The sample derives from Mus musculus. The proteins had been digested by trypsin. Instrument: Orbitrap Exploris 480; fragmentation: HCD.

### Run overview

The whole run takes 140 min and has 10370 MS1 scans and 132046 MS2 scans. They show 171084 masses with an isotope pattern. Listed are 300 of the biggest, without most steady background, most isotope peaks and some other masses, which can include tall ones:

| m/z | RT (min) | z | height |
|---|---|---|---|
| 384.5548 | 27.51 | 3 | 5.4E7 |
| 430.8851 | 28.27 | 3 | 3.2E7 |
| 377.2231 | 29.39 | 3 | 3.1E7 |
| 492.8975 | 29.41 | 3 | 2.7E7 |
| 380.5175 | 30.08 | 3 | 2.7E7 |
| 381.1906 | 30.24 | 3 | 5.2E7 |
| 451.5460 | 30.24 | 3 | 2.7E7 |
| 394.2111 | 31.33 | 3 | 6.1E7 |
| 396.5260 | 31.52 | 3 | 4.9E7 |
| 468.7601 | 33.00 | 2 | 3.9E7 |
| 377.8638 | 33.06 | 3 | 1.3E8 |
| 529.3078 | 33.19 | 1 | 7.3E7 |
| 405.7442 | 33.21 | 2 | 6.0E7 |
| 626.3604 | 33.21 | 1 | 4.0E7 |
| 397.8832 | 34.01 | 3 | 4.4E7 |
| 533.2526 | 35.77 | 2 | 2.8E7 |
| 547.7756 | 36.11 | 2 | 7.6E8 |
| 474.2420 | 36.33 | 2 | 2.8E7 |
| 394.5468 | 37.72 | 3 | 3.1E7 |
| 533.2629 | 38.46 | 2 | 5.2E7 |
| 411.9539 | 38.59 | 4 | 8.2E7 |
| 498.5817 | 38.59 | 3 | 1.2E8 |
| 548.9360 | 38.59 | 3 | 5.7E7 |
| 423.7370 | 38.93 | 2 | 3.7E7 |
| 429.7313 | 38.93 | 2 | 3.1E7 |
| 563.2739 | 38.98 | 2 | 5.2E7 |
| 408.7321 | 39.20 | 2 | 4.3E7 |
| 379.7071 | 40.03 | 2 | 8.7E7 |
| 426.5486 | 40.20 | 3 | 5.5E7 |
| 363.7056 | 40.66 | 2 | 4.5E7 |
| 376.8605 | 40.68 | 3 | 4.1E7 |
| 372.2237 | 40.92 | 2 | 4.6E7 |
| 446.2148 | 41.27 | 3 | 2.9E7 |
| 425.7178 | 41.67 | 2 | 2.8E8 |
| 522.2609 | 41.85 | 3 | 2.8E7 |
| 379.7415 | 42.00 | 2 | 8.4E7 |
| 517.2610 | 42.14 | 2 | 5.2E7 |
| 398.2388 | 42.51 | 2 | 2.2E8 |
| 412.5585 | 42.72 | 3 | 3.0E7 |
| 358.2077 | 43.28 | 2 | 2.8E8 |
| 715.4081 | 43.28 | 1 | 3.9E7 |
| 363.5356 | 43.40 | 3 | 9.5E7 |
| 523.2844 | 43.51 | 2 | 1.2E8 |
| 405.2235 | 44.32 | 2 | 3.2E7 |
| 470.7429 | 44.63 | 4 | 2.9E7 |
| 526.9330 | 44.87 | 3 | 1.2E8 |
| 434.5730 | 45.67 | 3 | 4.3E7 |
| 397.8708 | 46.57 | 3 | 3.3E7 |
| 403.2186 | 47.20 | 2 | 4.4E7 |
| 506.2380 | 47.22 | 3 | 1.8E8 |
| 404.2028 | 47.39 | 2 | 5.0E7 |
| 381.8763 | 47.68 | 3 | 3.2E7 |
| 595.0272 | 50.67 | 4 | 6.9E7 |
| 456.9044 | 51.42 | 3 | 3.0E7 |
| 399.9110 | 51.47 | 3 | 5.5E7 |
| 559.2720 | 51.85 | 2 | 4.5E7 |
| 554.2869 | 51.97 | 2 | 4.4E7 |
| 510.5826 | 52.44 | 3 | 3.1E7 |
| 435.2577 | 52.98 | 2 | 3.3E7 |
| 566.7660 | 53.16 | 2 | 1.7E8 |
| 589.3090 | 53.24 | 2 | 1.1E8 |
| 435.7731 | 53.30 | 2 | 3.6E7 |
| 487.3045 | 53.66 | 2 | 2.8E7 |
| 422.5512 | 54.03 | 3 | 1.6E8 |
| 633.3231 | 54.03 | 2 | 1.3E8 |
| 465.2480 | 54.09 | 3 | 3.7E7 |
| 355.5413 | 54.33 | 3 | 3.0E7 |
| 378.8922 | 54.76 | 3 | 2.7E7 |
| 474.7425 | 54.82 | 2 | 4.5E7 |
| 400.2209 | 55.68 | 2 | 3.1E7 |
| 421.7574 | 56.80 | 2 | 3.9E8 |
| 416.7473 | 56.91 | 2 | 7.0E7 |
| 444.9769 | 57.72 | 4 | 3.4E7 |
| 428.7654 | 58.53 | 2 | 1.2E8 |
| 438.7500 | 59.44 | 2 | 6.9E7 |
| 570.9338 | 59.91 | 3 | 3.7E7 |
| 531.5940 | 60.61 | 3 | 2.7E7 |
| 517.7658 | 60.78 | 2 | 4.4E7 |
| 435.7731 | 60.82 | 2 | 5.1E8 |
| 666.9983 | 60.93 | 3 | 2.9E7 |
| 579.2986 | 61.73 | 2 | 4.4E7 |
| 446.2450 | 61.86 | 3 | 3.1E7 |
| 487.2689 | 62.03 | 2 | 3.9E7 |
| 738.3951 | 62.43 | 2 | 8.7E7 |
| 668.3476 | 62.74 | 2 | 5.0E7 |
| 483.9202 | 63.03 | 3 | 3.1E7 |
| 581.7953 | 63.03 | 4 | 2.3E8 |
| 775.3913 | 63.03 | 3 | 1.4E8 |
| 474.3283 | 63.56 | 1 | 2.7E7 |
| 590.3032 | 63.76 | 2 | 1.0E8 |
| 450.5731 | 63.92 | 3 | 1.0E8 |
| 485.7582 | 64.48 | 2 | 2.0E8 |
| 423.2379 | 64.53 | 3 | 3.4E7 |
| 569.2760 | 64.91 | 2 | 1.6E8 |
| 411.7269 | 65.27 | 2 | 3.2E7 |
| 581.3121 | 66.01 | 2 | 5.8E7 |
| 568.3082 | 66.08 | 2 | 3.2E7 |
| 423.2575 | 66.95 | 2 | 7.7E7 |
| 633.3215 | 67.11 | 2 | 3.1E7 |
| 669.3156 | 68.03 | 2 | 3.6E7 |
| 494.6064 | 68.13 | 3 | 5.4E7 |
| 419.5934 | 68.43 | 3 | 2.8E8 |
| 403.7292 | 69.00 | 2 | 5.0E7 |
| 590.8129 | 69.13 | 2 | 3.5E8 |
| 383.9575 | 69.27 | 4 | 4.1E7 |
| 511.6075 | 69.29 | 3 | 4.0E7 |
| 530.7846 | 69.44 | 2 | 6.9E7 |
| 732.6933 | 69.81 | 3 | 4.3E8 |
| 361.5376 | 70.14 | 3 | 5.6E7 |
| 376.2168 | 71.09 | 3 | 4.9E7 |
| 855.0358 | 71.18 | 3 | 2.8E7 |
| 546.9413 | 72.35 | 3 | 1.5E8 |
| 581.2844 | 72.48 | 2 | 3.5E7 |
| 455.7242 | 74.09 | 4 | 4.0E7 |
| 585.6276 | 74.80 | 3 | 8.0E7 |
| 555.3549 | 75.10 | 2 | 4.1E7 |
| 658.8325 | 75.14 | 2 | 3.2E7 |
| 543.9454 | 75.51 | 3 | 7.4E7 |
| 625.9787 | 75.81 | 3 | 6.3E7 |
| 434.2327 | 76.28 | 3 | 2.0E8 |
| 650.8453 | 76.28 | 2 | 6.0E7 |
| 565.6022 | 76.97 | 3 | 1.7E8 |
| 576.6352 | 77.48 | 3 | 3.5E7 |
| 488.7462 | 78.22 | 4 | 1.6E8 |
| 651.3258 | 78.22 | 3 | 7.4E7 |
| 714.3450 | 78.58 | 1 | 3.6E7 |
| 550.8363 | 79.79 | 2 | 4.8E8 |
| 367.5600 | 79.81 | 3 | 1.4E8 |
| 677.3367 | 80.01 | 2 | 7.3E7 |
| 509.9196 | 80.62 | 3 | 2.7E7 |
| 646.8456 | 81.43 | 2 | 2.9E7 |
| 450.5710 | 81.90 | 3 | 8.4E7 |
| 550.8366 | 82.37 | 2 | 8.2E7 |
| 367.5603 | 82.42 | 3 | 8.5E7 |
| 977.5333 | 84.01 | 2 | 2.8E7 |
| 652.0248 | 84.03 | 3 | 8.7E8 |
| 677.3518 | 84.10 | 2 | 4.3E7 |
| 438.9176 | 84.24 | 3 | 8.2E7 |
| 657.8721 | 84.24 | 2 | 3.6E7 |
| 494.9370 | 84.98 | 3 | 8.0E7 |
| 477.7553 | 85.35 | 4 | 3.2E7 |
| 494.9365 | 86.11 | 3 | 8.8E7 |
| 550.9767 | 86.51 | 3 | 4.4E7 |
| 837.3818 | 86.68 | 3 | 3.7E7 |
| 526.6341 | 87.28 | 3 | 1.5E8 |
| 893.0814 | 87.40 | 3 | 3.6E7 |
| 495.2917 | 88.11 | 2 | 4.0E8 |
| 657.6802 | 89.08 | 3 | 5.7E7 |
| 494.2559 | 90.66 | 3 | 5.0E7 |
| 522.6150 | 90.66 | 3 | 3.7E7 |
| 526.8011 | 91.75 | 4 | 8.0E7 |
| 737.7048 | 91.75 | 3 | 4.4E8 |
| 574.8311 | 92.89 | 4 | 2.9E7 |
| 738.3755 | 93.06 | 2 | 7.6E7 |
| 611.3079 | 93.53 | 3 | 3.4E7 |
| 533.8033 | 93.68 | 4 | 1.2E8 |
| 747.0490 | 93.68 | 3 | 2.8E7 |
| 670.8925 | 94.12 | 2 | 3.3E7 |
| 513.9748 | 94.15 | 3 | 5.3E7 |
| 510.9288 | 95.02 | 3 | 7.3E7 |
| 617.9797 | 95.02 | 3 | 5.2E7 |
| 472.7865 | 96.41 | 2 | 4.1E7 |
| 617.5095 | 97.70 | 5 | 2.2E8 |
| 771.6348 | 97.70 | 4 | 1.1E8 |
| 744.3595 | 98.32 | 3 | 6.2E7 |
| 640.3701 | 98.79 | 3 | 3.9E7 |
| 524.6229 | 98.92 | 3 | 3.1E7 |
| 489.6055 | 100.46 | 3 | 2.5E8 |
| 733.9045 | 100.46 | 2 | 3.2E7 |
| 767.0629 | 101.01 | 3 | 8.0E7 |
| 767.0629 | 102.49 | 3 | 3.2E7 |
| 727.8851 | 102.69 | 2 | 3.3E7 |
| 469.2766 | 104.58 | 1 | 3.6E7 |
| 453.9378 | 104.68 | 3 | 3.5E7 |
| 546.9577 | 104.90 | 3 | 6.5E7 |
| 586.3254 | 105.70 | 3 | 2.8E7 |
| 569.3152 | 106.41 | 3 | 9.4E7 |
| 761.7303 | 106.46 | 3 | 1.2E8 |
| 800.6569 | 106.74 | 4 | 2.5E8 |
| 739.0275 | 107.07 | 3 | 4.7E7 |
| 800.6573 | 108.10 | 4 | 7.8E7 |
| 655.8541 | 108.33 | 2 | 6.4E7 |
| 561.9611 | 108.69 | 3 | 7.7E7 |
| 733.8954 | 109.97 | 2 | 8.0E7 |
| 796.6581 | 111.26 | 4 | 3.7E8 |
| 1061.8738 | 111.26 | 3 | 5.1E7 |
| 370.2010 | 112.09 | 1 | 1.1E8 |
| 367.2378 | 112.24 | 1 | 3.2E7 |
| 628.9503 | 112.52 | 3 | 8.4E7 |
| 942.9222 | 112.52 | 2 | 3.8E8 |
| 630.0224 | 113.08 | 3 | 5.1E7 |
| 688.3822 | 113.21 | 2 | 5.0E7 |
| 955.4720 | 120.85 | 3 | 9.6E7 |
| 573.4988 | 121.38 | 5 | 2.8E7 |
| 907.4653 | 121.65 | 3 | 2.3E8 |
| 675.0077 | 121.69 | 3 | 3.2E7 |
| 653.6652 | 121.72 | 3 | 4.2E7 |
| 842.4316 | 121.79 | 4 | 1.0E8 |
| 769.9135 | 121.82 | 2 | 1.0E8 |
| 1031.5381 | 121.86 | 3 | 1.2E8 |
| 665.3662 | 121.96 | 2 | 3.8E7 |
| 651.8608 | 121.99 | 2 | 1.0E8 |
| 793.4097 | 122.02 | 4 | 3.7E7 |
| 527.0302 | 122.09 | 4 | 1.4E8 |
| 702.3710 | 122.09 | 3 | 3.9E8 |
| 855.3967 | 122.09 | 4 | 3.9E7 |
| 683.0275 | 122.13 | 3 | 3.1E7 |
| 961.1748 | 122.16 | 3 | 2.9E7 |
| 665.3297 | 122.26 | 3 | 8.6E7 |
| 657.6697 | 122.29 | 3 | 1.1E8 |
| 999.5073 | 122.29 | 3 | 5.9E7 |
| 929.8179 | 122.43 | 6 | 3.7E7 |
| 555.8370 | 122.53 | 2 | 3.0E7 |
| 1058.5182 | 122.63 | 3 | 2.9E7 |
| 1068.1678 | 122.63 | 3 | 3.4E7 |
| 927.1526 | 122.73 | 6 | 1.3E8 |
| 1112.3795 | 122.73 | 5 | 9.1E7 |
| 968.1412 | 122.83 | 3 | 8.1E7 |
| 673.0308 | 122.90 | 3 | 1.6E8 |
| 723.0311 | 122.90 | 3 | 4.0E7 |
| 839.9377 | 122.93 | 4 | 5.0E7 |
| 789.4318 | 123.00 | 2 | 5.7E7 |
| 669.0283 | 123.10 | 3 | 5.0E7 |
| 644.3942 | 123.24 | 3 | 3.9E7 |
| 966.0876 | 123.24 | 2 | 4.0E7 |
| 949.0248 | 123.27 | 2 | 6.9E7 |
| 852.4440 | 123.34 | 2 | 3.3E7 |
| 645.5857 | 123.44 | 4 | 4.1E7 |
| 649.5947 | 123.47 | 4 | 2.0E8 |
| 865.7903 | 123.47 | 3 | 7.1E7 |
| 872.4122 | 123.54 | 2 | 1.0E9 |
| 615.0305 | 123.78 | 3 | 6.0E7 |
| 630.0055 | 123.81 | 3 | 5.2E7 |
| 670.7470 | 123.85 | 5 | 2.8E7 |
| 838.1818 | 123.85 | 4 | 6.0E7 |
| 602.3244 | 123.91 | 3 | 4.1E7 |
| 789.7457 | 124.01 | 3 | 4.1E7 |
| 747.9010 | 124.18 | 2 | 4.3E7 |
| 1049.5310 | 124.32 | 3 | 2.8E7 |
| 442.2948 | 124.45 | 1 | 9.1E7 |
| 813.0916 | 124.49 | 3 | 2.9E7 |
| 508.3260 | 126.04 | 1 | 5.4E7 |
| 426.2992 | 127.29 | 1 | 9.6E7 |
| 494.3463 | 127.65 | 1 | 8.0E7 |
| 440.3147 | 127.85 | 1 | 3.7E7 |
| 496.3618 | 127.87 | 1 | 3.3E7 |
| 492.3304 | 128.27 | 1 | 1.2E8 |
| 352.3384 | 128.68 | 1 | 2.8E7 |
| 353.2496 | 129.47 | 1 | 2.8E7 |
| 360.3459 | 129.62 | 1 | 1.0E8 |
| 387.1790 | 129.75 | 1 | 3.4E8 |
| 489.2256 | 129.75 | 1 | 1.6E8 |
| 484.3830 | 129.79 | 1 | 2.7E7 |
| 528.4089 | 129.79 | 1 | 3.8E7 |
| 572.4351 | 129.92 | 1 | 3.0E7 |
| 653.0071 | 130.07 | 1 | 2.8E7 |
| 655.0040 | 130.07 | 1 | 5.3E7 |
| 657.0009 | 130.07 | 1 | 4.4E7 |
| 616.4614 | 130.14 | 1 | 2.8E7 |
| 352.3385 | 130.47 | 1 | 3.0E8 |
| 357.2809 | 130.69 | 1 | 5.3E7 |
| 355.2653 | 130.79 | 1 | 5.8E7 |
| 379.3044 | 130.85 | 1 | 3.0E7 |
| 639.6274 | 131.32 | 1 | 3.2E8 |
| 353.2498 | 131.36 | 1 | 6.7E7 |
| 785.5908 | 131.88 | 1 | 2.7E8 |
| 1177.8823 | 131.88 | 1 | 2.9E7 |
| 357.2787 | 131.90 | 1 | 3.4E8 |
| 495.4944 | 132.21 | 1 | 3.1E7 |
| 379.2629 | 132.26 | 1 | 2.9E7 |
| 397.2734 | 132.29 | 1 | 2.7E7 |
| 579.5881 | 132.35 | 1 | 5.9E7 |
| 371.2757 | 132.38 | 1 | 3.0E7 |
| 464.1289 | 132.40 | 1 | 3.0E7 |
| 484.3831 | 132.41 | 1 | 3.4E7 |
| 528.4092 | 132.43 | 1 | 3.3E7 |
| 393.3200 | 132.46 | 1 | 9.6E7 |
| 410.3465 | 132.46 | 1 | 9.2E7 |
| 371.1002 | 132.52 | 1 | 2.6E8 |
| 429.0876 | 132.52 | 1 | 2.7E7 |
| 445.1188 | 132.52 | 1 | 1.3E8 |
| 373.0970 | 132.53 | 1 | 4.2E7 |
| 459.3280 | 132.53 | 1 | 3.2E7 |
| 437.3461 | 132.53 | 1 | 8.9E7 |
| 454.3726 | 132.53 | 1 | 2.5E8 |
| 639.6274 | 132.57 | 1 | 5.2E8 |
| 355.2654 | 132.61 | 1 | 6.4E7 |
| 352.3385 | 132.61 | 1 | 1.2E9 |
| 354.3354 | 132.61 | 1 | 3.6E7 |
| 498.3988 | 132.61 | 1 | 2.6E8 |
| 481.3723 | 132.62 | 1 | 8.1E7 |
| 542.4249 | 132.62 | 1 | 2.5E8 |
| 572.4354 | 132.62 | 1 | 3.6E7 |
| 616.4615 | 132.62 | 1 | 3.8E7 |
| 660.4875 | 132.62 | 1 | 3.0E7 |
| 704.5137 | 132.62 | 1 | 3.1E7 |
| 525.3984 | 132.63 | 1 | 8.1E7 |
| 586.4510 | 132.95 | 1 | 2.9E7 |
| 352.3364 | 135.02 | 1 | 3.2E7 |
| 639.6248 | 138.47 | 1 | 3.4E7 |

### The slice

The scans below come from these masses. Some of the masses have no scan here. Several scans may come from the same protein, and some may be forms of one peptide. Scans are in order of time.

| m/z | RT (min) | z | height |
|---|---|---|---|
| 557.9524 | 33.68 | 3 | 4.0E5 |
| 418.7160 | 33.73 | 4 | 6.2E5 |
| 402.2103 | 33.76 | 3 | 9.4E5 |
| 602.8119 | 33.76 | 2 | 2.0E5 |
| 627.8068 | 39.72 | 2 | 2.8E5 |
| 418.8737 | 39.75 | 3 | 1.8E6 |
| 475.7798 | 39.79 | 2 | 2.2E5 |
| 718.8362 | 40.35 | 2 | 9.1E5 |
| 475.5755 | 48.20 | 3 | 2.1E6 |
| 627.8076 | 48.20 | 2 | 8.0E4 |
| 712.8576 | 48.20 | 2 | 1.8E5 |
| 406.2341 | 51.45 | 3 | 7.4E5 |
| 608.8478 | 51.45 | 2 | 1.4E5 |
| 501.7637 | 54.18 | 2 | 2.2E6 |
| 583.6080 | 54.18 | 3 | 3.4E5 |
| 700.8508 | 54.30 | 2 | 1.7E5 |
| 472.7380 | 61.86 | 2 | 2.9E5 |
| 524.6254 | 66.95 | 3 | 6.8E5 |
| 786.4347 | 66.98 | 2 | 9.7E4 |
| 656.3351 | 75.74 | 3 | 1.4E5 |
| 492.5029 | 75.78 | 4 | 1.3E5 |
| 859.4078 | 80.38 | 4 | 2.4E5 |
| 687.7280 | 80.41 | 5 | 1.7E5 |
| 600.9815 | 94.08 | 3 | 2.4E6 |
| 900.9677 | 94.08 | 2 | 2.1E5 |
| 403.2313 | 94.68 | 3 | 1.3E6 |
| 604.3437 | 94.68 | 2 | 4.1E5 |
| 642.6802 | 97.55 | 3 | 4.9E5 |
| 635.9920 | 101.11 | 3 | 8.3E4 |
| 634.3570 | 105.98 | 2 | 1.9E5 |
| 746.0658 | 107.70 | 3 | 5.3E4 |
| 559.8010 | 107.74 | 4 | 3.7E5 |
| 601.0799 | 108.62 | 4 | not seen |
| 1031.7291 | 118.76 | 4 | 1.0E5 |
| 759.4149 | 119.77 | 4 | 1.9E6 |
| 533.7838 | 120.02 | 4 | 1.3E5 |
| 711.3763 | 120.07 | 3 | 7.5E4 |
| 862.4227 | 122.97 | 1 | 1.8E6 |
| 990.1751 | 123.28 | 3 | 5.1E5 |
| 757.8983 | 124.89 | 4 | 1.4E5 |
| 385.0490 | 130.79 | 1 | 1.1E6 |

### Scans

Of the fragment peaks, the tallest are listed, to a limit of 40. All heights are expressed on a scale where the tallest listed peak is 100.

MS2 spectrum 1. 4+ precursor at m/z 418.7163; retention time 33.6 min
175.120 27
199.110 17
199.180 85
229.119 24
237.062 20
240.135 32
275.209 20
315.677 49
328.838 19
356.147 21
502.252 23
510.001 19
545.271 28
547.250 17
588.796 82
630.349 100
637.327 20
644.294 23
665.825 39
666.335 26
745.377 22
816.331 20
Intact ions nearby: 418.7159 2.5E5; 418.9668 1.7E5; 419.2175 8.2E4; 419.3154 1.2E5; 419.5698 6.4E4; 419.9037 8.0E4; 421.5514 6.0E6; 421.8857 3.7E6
Peak identities: 630.349: y5; 199.180: a2; 588.796: y10^2; 315.677: y5^2; 665.825: y12^2; 545.271: y9^2; 229.119: internal-LD; 644.294: internal-PSTDKD; 745.377: y6; 356.147: internal-PEE; 275.209: y2; 637.327: y11^2
Leading candidate: LLDGPSTDKDPEEKK 99%
From: Transcription elongation factor A protein 1 (Tcea1, P10711)

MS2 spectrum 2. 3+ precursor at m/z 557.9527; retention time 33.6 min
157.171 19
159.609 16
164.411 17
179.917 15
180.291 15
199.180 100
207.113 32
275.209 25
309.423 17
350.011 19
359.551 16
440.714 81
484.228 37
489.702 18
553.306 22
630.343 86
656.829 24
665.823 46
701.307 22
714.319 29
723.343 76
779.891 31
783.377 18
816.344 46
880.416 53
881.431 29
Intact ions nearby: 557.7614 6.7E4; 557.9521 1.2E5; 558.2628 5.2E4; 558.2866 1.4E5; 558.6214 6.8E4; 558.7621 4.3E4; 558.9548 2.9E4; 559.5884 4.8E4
The same neutral mass as scan 1, at another charge and at about the same time. Shared peaks include scan 1's y2, y5 and y12^2.
Peak identities: 199.180: a2; 630.343: y5; 723.343: y13^2; 665.823: y12^2; 779.891: y14^2; 275.209: y2; 656.829: y12-H2O^2
Leading candidate: LLDGPSTDKDPEEKK 90%
From: Transcription elongation factor A protein 1 (Tcea1, P10711)

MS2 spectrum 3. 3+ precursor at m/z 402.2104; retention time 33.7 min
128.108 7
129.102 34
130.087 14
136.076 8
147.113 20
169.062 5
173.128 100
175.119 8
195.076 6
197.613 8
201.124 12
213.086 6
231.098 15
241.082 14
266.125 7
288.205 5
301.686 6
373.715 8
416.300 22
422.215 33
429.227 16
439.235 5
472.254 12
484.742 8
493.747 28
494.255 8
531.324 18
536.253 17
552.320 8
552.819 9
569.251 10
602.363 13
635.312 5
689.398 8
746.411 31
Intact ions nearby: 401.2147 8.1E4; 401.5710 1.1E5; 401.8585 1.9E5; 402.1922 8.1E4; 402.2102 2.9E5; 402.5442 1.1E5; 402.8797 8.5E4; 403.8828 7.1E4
Peak identities: 173.128: a2; 129.102: y1-H2O; 746.411: y7; 493.747: y9-H2O^2; 416.300: y3; 147.113: y1; 531.324: y4; 429.227: y8-H2O^2; 130.087: y1-NH3; 602.363: y5; 201.124: b2; 689.398: y6; 373.715: y7^2; 301.686: y5^2
Leading candidate: SIEEGSADLRK 99%
From: Rho GTPase-activating protein 22 (Arhgap22, Q8BL80)

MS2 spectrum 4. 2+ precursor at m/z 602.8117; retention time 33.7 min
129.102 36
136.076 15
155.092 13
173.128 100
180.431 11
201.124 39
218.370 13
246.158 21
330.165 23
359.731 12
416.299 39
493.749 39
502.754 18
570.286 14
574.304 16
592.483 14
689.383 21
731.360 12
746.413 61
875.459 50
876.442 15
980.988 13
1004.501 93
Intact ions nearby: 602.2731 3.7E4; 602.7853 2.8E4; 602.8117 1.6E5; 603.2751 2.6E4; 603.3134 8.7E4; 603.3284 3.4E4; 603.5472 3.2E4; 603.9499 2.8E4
The same neutral mass as scan 3, in a different charge state and at about the same time. The peaks in common include that scan's b2, y3, y6 and y7.
Peak identities: 173.128: a2; 1004.501: y9; 746.413: y7; 875.459: y8; 493.749: y9-H2O^2; 201.124: b2; 416.299: y3; 129.102: y1-H2O; 330.165: b3; 689.383: y6; 502.754: y9^2
Leading candidate: SIEEGSADLRK 99%
From: Rho GTPase-activating protein 22 (Arhgap22, Q8BL80)

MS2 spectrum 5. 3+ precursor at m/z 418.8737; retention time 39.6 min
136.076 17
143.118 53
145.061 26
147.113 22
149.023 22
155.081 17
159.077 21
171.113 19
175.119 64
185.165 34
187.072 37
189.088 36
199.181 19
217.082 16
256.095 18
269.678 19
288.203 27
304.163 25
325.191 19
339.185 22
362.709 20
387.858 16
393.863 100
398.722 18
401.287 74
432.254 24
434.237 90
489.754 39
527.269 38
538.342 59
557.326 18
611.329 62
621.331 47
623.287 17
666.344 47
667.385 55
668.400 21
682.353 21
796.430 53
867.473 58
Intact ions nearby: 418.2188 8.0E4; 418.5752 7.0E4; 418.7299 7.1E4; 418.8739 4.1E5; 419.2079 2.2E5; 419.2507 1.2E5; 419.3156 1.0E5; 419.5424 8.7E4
Peak identities: 434.237: y7^2; 401.287: y3; 175.119: y1; 538.342: y4; 867.473: y7; 667.385: y5; 796.430: y6; 489.754: y8-H2O^2; 527.269: y9^2; 187.072: internal-GE; 288.203: y2; 145.061: internal-GS; 159.077: internal-GE-CO; 269.678: y4^2; 325.191: y5-H2O^2; 398.722: y6^2
Leading candidate: GGSGEAEEHLIR 99%
From: Lymphocyte-specific protein 1 (Lsp1, P19973)

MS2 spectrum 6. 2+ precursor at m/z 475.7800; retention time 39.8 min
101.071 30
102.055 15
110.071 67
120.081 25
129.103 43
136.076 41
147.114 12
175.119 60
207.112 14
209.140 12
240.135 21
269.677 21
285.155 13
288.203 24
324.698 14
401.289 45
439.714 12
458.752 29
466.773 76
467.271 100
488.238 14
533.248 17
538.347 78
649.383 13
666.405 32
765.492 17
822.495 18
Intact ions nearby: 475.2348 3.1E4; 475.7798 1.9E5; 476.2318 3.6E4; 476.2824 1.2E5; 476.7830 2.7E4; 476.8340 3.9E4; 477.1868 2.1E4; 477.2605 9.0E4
Peak identities: 467.271: prec-NH3^2; 538.347: y4; 466.773: prec-H2O^2; 110.071: H immonium; 175.119: y1; 401.289: y3; 666.405: y5; 101.071: a1; 288.203: y2; 269.677: y4^2; 822.495: y7; 533.248: b5-NH3; 649.383: y5-NH3; 285.155: b3
Leading candidate: QGVQHLLR 99%
From: Unconventional myosin-If (Myo1f, P70248)

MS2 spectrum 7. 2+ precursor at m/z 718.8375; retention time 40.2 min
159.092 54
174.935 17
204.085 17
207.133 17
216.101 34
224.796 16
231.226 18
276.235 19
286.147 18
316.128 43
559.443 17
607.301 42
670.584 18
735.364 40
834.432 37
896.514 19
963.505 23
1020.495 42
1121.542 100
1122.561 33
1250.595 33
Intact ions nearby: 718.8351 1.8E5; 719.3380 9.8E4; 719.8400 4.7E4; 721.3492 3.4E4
Peak identities: 1121.542: y11; 159.092: W immonium; 316.128: b2; 1020.495: y10; 607.301: y6; 735.364: y7; 834.432: y8; 1250.595: y12
Leading candidate: WETGEVQSQSASK 99%
From: Lymphocyte-specific protein 1 (Lsp1, P19973)

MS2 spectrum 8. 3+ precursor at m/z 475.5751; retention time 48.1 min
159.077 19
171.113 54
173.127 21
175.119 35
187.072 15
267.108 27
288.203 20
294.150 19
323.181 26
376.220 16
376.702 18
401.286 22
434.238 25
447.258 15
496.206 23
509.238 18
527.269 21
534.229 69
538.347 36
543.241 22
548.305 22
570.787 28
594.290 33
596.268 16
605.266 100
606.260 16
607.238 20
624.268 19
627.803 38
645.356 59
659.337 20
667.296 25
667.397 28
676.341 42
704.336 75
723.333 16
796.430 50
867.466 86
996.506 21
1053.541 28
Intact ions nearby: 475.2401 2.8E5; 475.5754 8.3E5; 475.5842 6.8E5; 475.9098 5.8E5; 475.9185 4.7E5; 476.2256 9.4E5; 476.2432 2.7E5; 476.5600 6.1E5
Relative to scan 5, the neutral mass is about 170.10 Da heavier. Shared peaks include scan 5's y2, y3, y4, y5, y6, y7, y7^2 and y9^2.
Peak identities: 867.466: y7; 171.113: b2; 796.430: y6; 627.803: y12^2; 538.347: y4; 175.119: y1; 667.397: y5; 570.787: y10^2; 1053.541: y9; 434.238: y7^2; 401.286: y3; 527.269: y9^2; 996.506: y8; 288.203: y2; 509.238: internal-EEHL
Leading candidate: AVGGSGEAEEHLIR 99%
From: Lymphocyte-specific protein 1 (Lsp1, P19973)

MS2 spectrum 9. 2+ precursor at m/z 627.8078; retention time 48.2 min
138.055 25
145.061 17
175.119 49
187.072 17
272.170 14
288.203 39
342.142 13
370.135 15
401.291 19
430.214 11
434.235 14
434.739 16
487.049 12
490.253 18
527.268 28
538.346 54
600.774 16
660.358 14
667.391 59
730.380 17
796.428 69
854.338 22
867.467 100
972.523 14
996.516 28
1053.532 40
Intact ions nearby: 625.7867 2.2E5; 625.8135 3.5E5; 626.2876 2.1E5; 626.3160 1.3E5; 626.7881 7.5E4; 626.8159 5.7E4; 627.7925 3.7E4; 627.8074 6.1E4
Same neutral mass as scan 5, in a different charge state, but 9 min later. The peaks in common include that scan's y2, y3, y4, y5, y6, y7, y7^2 and y9^2.
Peak identities: 867.467: y7; 796.428: y6; 667.391: y5; 538.346: y4; 175.119: y1; 1053.532: y9; 288.203: y2; 996.516: y8; 527.268: y9^2; 854.338: b9; 401.291: y3; 490.253: y8-NH3^2; 187.072: internal-GE; 145.061: internal-GS; 370.135: b5-H2O; 434.235: y7^2
Leading candidate: GGSGEAEEHLIR 99%
From: Lymphocyte-specific protein 1 (Lsp1, P19973)

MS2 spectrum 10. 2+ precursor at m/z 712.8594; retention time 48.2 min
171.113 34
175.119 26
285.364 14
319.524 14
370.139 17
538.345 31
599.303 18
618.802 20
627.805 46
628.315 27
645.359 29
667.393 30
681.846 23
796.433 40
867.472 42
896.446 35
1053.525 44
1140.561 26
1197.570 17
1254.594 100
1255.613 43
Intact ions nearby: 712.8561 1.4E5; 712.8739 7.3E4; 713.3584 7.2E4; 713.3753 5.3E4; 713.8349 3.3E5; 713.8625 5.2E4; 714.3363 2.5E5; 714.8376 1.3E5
Same neutral mass as scan 8, at another charge and at about the same time. The peaks in common include that scan's b2, y1, y4, y5, y6, y7, y9 and y12^2.
Peak identities: 1254.594: y12; 627.805: y12^2; 1053.525: y9; 867.472: y7; 796.433: y6; 171.113: b2; 538.345: y4; 667.393: y5; 175.119: y1; 1140.561: y10; 618.802: y12-H2O^2; 599.303: y11^2; 1197.570: y11
Leading candidate: AVGGSGEAEEHLIR 99%
From: Lymphocyte-specific protein 1 (Lsp1, P19973)

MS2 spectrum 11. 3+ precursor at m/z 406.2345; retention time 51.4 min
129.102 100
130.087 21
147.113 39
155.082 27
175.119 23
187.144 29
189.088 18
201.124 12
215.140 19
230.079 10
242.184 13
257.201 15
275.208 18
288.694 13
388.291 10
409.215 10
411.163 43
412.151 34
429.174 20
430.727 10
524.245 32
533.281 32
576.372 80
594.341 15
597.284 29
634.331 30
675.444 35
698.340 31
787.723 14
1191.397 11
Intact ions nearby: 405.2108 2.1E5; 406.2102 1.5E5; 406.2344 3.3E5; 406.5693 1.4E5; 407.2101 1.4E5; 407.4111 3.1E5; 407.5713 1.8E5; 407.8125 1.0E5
Peak identities: 129.102: y1-H2O; 576.372: y5; 411.163: b4-H2O; 147.113: y1; 675.444: y6; 412.151: b4-NH3; 524.245: b5-H2O; 187.144: internal-TL-CO; 130.087: y1-NH3; 429.174: b4; 215.140: internal-TL; 189.088: internal-ST; 275.208: y2; 288.694: y5^2; 230.079: internal-ND; 388.291: y3
Leading candidate: QANDLVSTLKK 99%
From: Unconventional myosin-If (Myo1f, P70248)

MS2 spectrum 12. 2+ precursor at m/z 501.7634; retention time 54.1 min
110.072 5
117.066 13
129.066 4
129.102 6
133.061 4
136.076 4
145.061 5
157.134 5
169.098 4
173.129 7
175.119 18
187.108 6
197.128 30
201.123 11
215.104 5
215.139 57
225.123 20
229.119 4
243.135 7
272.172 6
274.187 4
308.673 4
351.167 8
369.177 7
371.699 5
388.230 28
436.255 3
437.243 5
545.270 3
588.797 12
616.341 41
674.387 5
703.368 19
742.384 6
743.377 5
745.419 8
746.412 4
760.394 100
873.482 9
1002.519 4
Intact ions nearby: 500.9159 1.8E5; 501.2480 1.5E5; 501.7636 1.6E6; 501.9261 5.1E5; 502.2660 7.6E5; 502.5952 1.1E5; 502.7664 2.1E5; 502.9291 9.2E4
Peak identities: 760.394: y7; 215.139: a2; 616.341: y5; 388.230: y3; 225.123: b2-H2O; 703.368: y6; 175.119: y1; 117.066: internal-GS-CO; 201.123: internal-SL; 873.482: y8; 173.129: internal-SL-CO; 369.177: b4-H2O; 243.135: b2; 742.384: y7-H2O; 145.061: internal-GS; 437.243: y8^2; 371.699: y7-H2O^2; 229.119: internal-LD; 274.187: y2; 1002.519: prec; 308.673: y5^2
Leading candidate: ELGSLDNVR 99%
From: Biliverdin reductase A (Blvra, Q9CY64)

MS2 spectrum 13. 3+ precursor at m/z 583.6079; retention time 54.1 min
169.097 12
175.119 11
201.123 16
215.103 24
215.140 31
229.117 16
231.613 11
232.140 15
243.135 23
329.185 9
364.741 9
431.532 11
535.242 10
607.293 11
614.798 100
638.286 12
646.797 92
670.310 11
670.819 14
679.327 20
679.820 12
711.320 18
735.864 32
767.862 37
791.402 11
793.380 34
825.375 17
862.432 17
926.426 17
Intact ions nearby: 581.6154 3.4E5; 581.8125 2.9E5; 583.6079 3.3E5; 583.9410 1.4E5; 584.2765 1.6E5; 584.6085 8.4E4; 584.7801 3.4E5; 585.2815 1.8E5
Peak identities: 614.798: y11-CH4SO^2; 646.797: y11^2; 767.862: y13^2; 793.380: y14-CH4SO^2; 735.864: y13-CH4SO^2; 215.103: b2; 711.320: y12^2; 825.375: y14^2; 232.140: y2; 638.286: y11-NH3^2; 175.119: y1; 535.242: y5
Leading candidate: VDLEPEREVM(+15.99)SSEGR 99%
From: Ras-related protein Rap-2c (Rap2c, Q8BU31)

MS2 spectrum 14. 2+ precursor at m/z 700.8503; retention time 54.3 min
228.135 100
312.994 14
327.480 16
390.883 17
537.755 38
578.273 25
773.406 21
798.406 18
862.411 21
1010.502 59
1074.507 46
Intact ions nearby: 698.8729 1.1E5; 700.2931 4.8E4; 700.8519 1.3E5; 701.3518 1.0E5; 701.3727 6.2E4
Peak identities: 228.135: b2; 1010.502: y10-CH4SO; 1074.507: y10; 537.755: y10^2; 578.273: y5
Leading candidate: LNVPDQGVAGM(+15.99)QR 90%
From: Unconventional myosin-If (Myo1f, P70248)

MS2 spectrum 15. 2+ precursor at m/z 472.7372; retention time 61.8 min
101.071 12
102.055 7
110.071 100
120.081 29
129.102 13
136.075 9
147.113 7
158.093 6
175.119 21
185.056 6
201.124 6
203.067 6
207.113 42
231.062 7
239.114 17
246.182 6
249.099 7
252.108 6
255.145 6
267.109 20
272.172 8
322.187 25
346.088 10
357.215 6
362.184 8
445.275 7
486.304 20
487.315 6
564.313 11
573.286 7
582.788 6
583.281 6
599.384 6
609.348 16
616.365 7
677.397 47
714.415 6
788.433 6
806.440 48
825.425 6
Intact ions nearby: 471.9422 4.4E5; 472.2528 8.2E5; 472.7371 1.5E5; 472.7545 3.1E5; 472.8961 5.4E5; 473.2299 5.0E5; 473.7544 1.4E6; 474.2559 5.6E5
Peak identities: 175.119: y1; 486.304: y4; 346.088: b3; 272.172: y2; 231.062: b2; 255.145: y2-NH3; 158.093: y1-NH3; 714.415: y6; 599.384: y5; 203.067: a2
Leading candidate: DDDLTIPR 99%
From: Protein Dr1 (Dr1, Q91WV0)

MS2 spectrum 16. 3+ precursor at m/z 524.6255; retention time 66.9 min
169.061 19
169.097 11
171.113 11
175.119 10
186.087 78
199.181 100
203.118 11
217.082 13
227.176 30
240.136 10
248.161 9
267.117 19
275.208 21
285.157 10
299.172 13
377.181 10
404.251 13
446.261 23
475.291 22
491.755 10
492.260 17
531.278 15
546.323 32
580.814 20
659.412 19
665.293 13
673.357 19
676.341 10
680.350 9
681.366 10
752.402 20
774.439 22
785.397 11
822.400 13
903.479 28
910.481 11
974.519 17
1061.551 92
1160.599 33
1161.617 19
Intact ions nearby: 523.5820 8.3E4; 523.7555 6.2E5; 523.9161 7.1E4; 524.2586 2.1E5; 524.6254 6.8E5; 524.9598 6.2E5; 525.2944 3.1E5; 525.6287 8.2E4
Peak identities: 199.181: a2; 1061.551: y10; 186.087: internal-GQ; 546.323: y5; 227.176: b2; 903.479: y8; 774.439: y7; 475.291: y4; 275.208: y2; 580.814: y11^2; 659.412: y6; 673.357: y13^2; 974.519: y9; 531.278: y10^2; 299.172: internal-LGQ; 404.251: y3; 171.113: internal-LG; 285.157: internal-GQV
Leading candidate: LLGQVSAEDLAAEKK 99%
From: Biliverdin reductase A (Blvra, Q9CY64)

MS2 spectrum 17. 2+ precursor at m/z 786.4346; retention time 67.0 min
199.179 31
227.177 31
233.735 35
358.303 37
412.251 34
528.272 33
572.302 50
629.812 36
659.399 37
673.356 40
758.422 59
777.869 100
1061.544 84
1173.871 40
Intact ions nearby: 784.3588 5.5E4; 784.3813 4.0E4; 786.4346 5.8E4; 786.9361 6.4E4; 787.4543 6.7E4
The same neutral mass as scan 16, at another charge and at about the same time. Shared peaks include that scan's b2, y6, y10 and y13^2.
Peak identities: 1061.544: y10; 572.302: y11-NH3^2; 673.356: y13^2; 659.399: y6; 412.251: b4; 199.179: a2; 227.177: b2
Leading candidate: LLGQVSAEDLAAEKK 90%
From: Biliverdin reductase A (Blvra, Q9CY64)

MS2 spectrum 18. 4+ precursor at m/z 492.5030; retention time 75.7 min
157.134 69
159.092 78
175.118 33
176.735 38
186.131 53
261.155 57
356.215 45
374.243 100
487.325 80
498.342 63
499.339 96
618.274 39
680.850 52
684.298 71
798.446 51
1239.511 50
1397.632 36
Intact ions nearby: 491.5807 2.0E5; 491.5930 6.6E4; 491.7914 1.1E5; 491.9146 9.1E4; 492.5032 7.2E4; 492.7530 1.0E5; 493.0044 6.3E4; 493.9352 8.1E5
Peak identities: 374.243: y3; 487.325: y4; 684.298: b11^2; 261.155: y2; 618.274: b10-H2O^2
Leading candidate: KYEEMREEASNILLNK 90%
From: Unconventional myosin-If (Myo1f, P70248)

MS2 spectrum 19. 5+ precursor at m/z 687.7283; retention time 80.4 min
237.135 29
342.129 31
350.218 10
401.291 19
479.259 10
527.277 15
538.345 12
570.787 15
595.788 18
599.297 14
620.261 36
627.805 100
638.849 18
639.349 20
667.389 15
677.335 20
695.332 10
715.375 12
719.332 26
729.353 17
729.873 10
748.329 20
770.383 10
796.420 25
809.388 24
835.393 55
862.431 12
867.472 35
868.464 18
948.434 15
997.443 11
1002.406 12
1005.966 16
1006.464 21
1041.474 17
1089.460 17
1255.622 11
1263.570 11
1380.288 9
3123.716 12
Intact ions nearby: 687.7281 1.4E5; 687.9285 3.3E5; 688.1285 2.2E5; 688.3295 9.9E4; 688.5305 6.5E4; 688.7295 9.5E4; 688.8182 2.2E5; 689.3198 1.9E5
Relative to scan 10, this peptide measures about 2009.90 Da heavier. The peaks in common include scan 10's y4, y5, y6, y7, y11^2 and y12^2.
Peak identities: 627.805: y12^2; 835.393: b14^2; 867.472: y7; 342.129: internal-EPD; 237.135: b2; 796.420: y6; 809.388: b7; 1006.464: b17^2+i; 677.335: y13^2; 401.291: y3; 1041.474: b18^2; 729.353: b12^2; 1005.966: b17^2; 527.277: y9^2; 948.434: b16^2; 667.389: y5; 570.787: y10^2; 599.297: y11^2; 538.345: y4; 997.443: b17-NH3^2; 770.383: y15^2; 479.259: b4; 695.332: b6; 350.218: b3
Leading candidate: VHLEESNLSYREPDPEDAVGGSGEAEEHLIR 99%
From: Lymphocyte-specific protein 1 (Lsp1, P19973)

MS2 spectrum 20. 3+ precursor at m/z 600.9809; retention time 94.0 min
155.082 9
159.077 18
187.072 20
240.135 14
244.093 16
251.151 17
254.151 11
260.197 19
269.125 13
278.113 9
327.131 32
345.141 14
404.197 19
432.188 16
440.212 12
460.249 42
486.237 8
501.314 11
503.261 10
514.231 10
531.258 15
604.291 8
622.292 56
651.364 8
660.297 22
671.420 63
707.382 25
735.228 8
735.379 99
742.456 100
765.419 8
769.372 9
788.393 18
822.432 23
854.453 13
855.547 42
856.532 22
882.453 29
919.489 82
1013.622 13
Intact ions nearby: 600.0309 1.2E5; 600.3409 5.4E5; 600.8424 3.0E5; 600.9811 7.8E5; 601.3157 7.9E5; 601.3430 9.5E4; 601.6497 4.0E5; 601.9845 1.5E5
Peak identities: 735.379: b7; 919.489: y8; 622.292: b6; 460.249: y8^2; 882.453: b8; 707.382: a7; 822.432: y7; 660.297: internal-PGNYVE; 260.197: y2; 251.151: b2; 432.188: internal-PGNY; 531.258: internal-PGNYV; 269.125: internal-PGN; 854.453: a8; 604.291: b6-H2O; 651.364: y5; 765.419: y6
Leading candidate: LHGQEGLFPGNYVEKI 99%
From: Unconventional myosin-If (Myo1f, P70248)

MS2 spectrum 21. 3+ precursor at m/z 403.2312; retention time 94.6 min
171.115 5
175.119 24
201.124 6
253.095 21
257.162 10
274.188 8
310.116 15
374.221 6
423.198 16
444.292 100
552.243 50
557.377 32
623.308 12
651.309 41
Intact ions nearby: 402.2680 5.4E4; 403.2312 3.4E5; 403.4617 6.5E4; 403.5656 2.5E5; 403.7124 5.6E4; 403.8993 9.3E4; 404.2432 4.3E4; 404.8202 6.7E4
Peak identities: 444.292: y4; 552.243: b5; 651.309: b6; 557.377: y5; 175.119: y1; 253.095: b2; 423.198: b4; 310.116: b3; 257.162: y2-NH3; 274.188: y2; 171.115: internal-GL
Leading candidate: DHGLEVLGLVR 99%
From: Tudor-interacting repair regulator protein (Nudt16l1, Q8VHN8) (or a close relative)

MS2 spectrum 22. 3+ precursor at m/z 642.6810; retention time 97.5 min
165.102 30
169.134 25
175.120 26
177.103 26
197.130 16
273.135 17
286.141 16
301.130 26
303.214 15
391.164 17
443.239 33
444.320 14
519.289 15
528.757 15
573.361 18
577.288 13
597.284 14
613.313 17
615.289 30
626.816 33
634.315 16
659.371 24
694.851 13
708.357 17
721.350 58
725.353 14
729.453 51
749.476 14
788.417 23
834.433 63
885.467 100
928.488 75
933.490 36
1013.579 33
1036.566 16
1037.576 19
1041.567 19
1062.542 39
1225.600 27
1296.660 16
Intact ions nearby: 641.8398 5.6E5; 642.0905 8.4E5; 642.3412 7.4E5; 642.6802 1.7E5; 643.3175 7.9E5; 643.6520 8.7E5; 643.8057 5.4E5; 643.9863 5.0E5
Peak identities: 885.467: y7; 928.488: b9; 1013.579: a10; 443.239: y7^2; 175.120: y1; 659.371: y5; 788.417: y6; 1041.567: b10; 519.289: y9-H2O^2
Leading candidate: ASSRLENLGIPEEELLR 90%
From: Protein Dr1 (Dr1, Q91WV0)
Apparently also in the isolation window: HYISNPSKEPVYLSGYGVELAIK (4+), giving 301.130: b2; 444.320: y4; 573.361: y5; 615.289: b5; 729.453: y7; 1036.566: y10

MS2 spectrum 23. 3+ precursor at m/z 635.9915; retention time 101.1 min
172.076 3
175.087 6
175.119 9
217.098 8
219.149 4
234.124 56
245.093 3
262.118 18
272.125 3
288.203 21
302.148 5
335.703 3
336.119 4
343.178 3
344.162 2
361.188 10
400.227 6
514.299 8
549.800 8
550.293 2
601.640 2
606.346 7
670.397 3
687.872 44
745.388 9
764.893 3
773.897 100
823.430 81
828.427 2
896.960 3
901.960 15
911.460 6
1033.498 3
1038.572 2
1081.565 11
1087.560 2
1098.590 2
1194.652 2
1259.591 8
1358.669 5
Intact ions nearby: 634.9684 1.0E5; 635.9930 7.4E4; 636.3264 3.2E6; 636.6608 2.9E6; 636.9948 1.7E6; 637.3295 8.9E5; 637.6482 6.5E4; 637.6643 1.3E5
Peak identities: 234.124: a2; 687.872: y11^2; 288.203: y2; 262.118: b2; 1081.565: y9-NH3; 361.188: b3; 175.119: y1; 549.800: y9^2; 514.299: y4; 606.346: y10^2; 400.227: y6^2; 911.460: y7-NH3; 764.893: y13-NH3^2; 335.703: y5^2; 670.397: y5; 343.178: b3-H2O; 245.093: b2-NH3; 344.162: b3-NH3; 1194.652: y10-NH3; 1098.590: y9
Leading candidate: NFVGNYLGLEERPELR 90%
From: Unconventional myosin-If (Myo1f, P70248)

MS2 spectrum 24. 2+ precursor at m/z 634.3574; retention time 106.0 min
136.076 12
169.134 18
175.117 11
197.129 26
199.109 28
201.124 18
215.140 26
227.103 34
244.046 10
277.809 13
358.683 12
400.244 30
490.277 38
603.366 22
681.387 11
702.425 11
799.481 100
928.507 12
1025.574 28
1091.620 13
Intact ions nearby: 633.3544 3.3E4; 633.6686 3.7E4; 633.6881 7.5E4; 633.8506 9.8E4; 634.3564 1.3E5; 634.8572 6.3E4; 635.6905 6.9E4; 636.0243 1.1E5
Peak identities: 799.481: y7; 490.277: y4; 227.103: internal-PE; 400.244: y7^2; 1025.574: y9; 199.109: internal-PE-CO; 215.140: a2; 197.129: internal-PV; 603.366: y5; 169.134: internal-PV-CO; 928.507: y8; 702.425: y6; 175.117: y1
Leading candidate: ELPEPVIPFAR 99%
From: Rho GTPase-activating protein 22 (Arhgap22, Q8BL80)

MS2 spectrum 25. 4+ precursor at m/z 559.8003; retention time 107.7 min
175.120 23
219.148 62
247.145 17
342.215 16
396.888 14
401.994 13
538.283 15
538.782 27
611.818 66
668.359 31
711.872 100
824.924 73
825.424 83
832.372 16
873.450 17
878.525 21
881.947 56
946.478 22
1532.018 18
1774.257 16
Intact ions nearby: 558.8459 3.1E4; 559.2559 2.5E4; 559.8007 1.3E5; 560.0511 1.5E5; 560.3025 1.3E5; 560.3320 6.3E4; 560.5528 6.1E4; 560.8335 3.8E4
Peak identities: 711.872: y11^2; 825.424: y13^2+i; 824.924: y13^2; 611.818: y9^2; 219.148: a2; 881.947: y14^2; 668.359: y10^2; 175.120: y1; 247.145: b2; 342.215: internal-VKN; 538.283: y8^2
Leading candidate: VFVKNPESLFLLEEMRER 90%
From: Unconventional myosin-If (Myo1f, P70248)

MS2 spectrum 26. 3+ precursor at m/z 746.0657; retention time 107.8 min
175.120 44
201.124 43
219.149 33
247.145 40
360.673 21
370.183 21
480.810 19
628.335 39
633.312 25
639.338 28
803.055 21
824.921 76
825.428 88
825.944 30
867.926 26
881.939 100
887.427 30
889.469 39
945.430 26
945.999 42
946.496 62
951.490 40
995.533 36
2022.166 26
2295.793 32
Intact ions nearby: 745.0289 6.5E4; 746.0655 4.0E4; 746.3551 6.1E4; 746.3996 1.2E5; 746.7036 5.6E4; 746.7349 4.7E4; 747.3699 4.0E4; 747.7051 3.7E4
The same neutral mass as scan 25, in a different charge state and at about the same time. Shared peaks include that scan's b2, y1, y13^2 and y14^2.
Peak identities: 881.939: y14^2; 825.428: y13^2+i; 824.921: y13^2; 946.496: y15^2+i; 175.120: y1; 201.124: internal-SL; 945.999: y15^2; 247.145: b2; 995.533: y16^2; 219.149: a2; 945.430: y7-NH3; 360.673: y5^2
Leading candidate: VFVKNPESLFLLEEMRER 90%
From: Unconventional myosin-If (Myo1f, P70248)

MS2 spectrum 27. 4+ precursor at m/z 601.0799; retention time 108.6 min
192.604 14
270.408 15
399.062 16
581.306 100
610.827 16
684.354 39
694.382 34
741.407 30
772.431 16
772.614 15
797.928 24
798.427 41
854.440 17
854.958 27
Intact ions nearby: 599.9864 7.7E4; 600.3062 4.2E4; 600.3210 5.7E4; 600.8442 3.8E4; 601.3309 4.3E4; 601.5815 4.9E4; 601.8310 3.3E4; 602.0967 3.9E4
Peak identities: 581.306: y5; 798.427: b14^2+i; 684.354: b12^2; 694.382: y6; 797.928: b14^2; 610.827: b11^2
Leading candidate: IRDLKDPHSSAFLNLIGYVSR 90%
From: Biliverdin reductase A (Blvra, Q9CY64)

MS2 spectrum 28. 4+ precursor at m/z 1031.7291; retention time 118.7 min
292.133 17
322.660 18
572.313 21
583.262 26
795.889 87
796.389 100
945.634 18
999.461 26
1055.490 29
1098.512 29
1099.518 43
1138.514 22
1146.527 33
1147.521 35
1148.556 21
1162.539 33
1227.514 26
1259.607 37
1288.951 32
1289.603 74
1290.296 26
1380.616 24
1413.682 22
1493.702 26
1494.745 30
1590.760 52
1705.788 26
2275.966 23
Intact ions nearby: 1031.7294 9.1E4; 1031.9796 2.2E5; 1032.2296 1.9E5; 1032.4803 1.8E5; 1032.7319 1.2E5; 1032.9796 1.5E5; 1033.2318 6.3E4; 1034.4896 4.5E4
Peak identities: 796.389: y13^2+i; 795.889: y13^2; 1590.760: y13; 1259.607: y10; 1147.521: y9+i; 1146.527: y9; 1162.539: y20^2; 1288.951: y32^3; 1055.490: b18-H2O^2; 1098.512: y18^2; 583.262: y4; 1493.702: y12; 292.133: y4^2
Leading candidate: QMPYFTDREIDLYQGAAQYENPPHIYALTDNMYR 60%
From: a variant or close relative of Unconventional myosin-If (Myo1f, P70248), if the peptide is right

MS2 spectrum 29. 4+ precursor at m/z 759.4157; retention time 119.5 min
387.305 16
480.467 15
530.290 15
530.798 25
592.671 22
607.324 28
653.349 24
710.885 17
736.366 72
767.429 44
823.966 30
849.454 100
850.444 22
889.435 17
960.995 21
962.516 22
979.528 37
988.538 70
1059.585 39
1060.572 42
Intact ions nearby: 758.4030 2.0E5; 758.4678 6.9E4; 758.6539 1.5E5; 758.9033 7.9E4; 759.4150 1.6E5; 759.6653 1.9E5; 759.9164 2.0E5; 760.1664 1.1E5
Peak identities: 849.454: y8; 736.366: y7; 988.538: b19^2; 767.429: b15^2; 1059.585: y10; 979.528: b19-H2O^2; 823.966: b16^2; 607.324: y6; 710.885: b14^2; 530.290: y10^2
Leading candidate: VSGGGDKVQHVKDIILQSNPLLEAFGNAK 90%
From: Unconventional myosin-If (Myo1f, P70248)

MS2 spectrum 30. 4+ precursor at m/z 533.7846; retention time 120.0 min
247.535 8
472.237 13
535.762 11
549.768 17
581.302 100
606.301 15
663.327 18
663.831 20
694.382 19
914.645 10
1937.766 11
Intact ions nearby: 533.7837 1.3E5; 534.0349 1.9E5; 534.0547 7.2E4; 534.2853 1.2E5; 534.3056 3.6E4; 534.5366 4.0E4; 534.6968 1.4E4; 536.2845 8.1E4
Compared with scan 27, the neutral mass is about 269.18 Da lighter. The peaks in common include that scan's y5 and y6. Shifted by that mass, divided by the ion's charge: scan 27's b12^2 to 549.768 (b10^2 here), b14^2 to 663.327 (b12^2 here).
Peak identities: 581.302: y5; 663.831: b12^2+i; 694.382: y6; 663.327: b12^2; 549.768: b10^2; 606.301: b11^2; 472.237: b4
Leading candidate: DLKDPHSSAFLNLIGYVSR 90%
From: Biliverdin reductase A (Blvra, Q9CY64)

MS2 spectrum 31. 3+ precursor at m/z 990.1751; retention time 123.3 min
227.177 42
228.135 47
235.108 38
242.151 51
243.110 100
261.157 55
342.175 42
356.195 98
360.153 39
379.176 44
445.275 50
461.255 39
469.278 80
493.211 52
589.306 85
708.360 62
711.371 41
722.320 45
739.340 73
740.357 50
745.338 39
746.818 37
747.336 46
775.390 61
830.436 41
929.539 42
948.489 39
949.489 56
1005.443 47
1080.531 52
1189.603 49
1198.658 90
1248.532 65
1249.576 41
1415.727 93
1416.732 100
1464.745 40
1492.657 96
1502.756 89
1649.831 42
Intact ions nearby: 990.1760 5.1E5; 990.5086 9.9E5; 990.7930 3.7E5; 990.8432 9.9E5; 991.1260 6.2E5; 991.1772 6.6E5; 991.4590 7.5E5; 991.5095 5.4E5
Peak identities: 1416.732: y12+i; 356.195: internal-LQN; 1415.727: y12; 1502.756: y13; 469.278: b4; 708.360: y12^2; 949.489: y16^2; 261.157: y2; 1080.531: y18^2; 445.275: y4; 1189.603: y10; 227.177: b2; 929.539: y8; 1649.831: y14
Leading candidate: ILQNIQVFDFTFSPEEMKQLDALNK 90%
From: Aldo-keto reductase family 1 member A1 (Akr1a1, Q9JII6)
Apparently also in the isolation window: SFVQNYPVVSIEDPFDQDDWGAWQK (3+), giving 235.108: b2; 461.255: y3; 739.340: b6; 775.390: y6; 1005.443: y8; 1248.532: y10; 1492.657: y12

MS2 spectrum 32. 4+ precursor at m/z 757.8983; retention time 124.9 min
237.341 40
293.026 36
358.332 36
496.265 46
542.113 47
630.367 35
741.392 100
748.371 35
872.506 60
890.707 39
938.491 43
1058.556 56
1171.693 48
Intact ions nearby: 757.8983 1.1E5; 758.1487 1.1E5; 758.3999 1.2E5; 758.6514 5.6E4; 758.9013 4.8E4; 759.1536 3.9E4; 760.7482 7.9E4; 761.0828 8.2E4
Peak identities: 741.392: b6; 872.506: y8; 1058.556: y9; 938.491: y17^2; 630.367: y6
Leading candidate: HVLVEYPMALSFAAAQELWELAAQKGR 60%
From: Biliverdin reductase A (Blvra, Q9CY64), if the peptide is right

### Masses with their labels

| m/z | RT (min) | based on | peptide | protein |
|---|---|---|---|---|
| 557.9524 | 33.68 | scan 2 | LLDGPSTDKDPEEKK | Tcea1 |
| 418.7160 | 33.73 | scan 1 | LLDGPSTDKDPEEKK | Tcea1 |
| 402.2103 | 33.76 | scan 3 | SIEEGSADLRK | Arhgap22 |
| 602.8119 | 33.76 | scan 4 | SIEEGSADLRK | Arhgap22 |
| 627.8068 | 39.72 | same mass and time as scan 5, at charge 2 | GGSGEAEEHLIR | Lsp1 |
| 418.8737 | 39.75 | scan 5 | GGSGEAEEHLIR | Lsp1 |
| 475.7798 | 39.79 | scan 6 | QGVQHLLR | Myo1f |
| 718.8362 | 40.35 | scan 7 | WETGEVQSQSASK | Lsp1 |
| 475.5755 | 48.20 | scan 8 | AVGGSGEAEEHLIR | Lsp1 |
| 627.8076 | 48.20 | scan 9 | GGSGEAEEHLIR | Lsp1 |
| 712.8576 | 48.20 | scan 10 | AVGGSGEAEEHLIR | Lsp1 |
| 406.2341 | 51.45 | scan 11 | QANDLVSTLKK | Myo1f |
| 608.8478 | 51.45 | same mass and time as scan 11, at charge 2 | QANDLVSTLKK | Myo1f |
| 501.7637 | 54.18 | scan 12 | ELGSLDNVR | Blvra |
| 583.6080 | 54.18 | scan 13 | VDLEPEREVM(+15.99)SSEGR | Rap2c |
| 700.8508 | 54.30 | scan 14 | LNVPDQGVAGM(+15.99)QR | Myo1f |
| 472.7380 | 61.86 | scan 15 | DDDLTIPR | Dr1 |
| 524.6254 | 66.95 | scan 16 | LLGQVSAEDLAAEKK | Blvra |
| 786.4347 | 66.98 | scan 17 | LLGQVSAEDLAAEKK | Blvra |
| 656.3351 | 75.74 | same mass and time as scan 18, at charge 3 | KYEEMREEASNILLNK | Myo1f |
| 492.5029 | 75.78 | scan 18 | KYEEMREEASNILLNK | Myo1f |
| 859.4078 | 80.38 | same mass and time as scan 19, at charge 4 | VHLEESNLSYREPDPEDAVGGSGEAEEHLIR | Lsp1 |
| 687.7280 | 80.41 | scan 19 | VHLEESNLSYREPDPEDAVGGSGEAEEHLIR | Lsp1 |
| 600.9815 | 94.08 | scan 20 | LHGQEGLFPGNYVEKI | Myo1f |
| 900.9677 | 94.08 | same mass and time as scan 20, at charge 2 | LHGQEGLFPGNYVEKI | Myo1f |
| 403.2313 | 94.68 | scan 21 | DHGLEVLGLVR | Nudt16l1 (or a close relative) |
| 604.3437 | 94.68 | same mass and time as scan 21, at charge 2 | DHGLEVLGLVR | Nudt16l1 (or a close relative) |
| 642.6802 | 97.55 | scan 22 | ASSRLENLGIPEEELLR | Dr1 |
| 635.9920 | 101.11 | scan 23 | NFVGNYLGLEERPELR | Myo1f |
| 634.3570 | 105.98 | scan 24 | ELPEPVIPFAR | Arhgap22 |
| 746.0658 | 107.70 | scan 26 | VFVKNPESLFLLEEMRER | Myo1f |
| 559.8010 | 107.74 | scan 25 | VFVKNPESLFLLEEMRER | Myo1f |
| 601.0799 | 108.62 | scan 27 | IRDLKDPHSSAFLNLIGYVSR | Blvra |
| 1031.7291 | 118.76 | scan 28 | QMPYFTDREIDLYQGAAQYENPPHIYALTDNMYR (uncertain) | a variant or close relative of Myo1f, if the peptide is right |
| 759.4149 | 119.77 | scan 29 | VSGGGDKVQHVKDIILQSNPLLEAFGNAK | Myo1f |
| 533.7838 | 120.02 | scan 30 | DLKDPHSSAFLNLIGYVSR | Blvra |
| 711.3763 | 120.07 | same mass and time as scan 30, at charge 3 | DLKDPHSSAFLNLIGYVSR | Blvra |
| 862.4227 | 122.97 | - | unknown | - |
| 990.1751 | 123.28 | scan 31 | ILQNIQVFDFTFSPEEMKQLDALNK | Akr1a1 |
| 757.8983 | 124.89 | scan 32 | HVLVEYPMALSFAAAQELWELAAQKGR (uncertain) | Blvra, if the peptide is right |
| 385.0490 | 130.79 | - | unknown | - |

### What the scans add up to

- Scans 3, 4 and 24: 2 peptides of Rho GTPase-activating protein 22 (Arhgap22, Q8BL80). These scans cover residues 243-253 and 627-637 of its 702 residues.
- Scans 5, 7, 8, 9, 10 and 19: 4 peptides of Lymphocyte-specific protein 1 (Lsp1, P19973). These scans cover residues 131-161 and 258-270 of its 330 residues.
- Scans 6, 11, 14, 18, 20, 23, 25, 26 and 29: 8 peptides of Unconventional myosin-If (Myo1f, P70248). These scans cover residues 130-158, 566-576, 651-658, 674-691, 712-727, 738-753, 1010-1022 and 1084-1099 of its 1099 residues. Scan 28 may belong here too.
- Scans 12, 16, 17, 27 and 30: 4 peptides of Biliverdin reductase A (Blvra, Q9CY64). These scans cover residues 24-44, 46-54 and 261-275 of its 295 residues. Scan 32 may belong here too.
- Scans 15 and 22: 2 peptides of Protein Dr1 (Dr1, Q91WV0). These scans cover residues 8-15 and 104-120 of its 176 residues.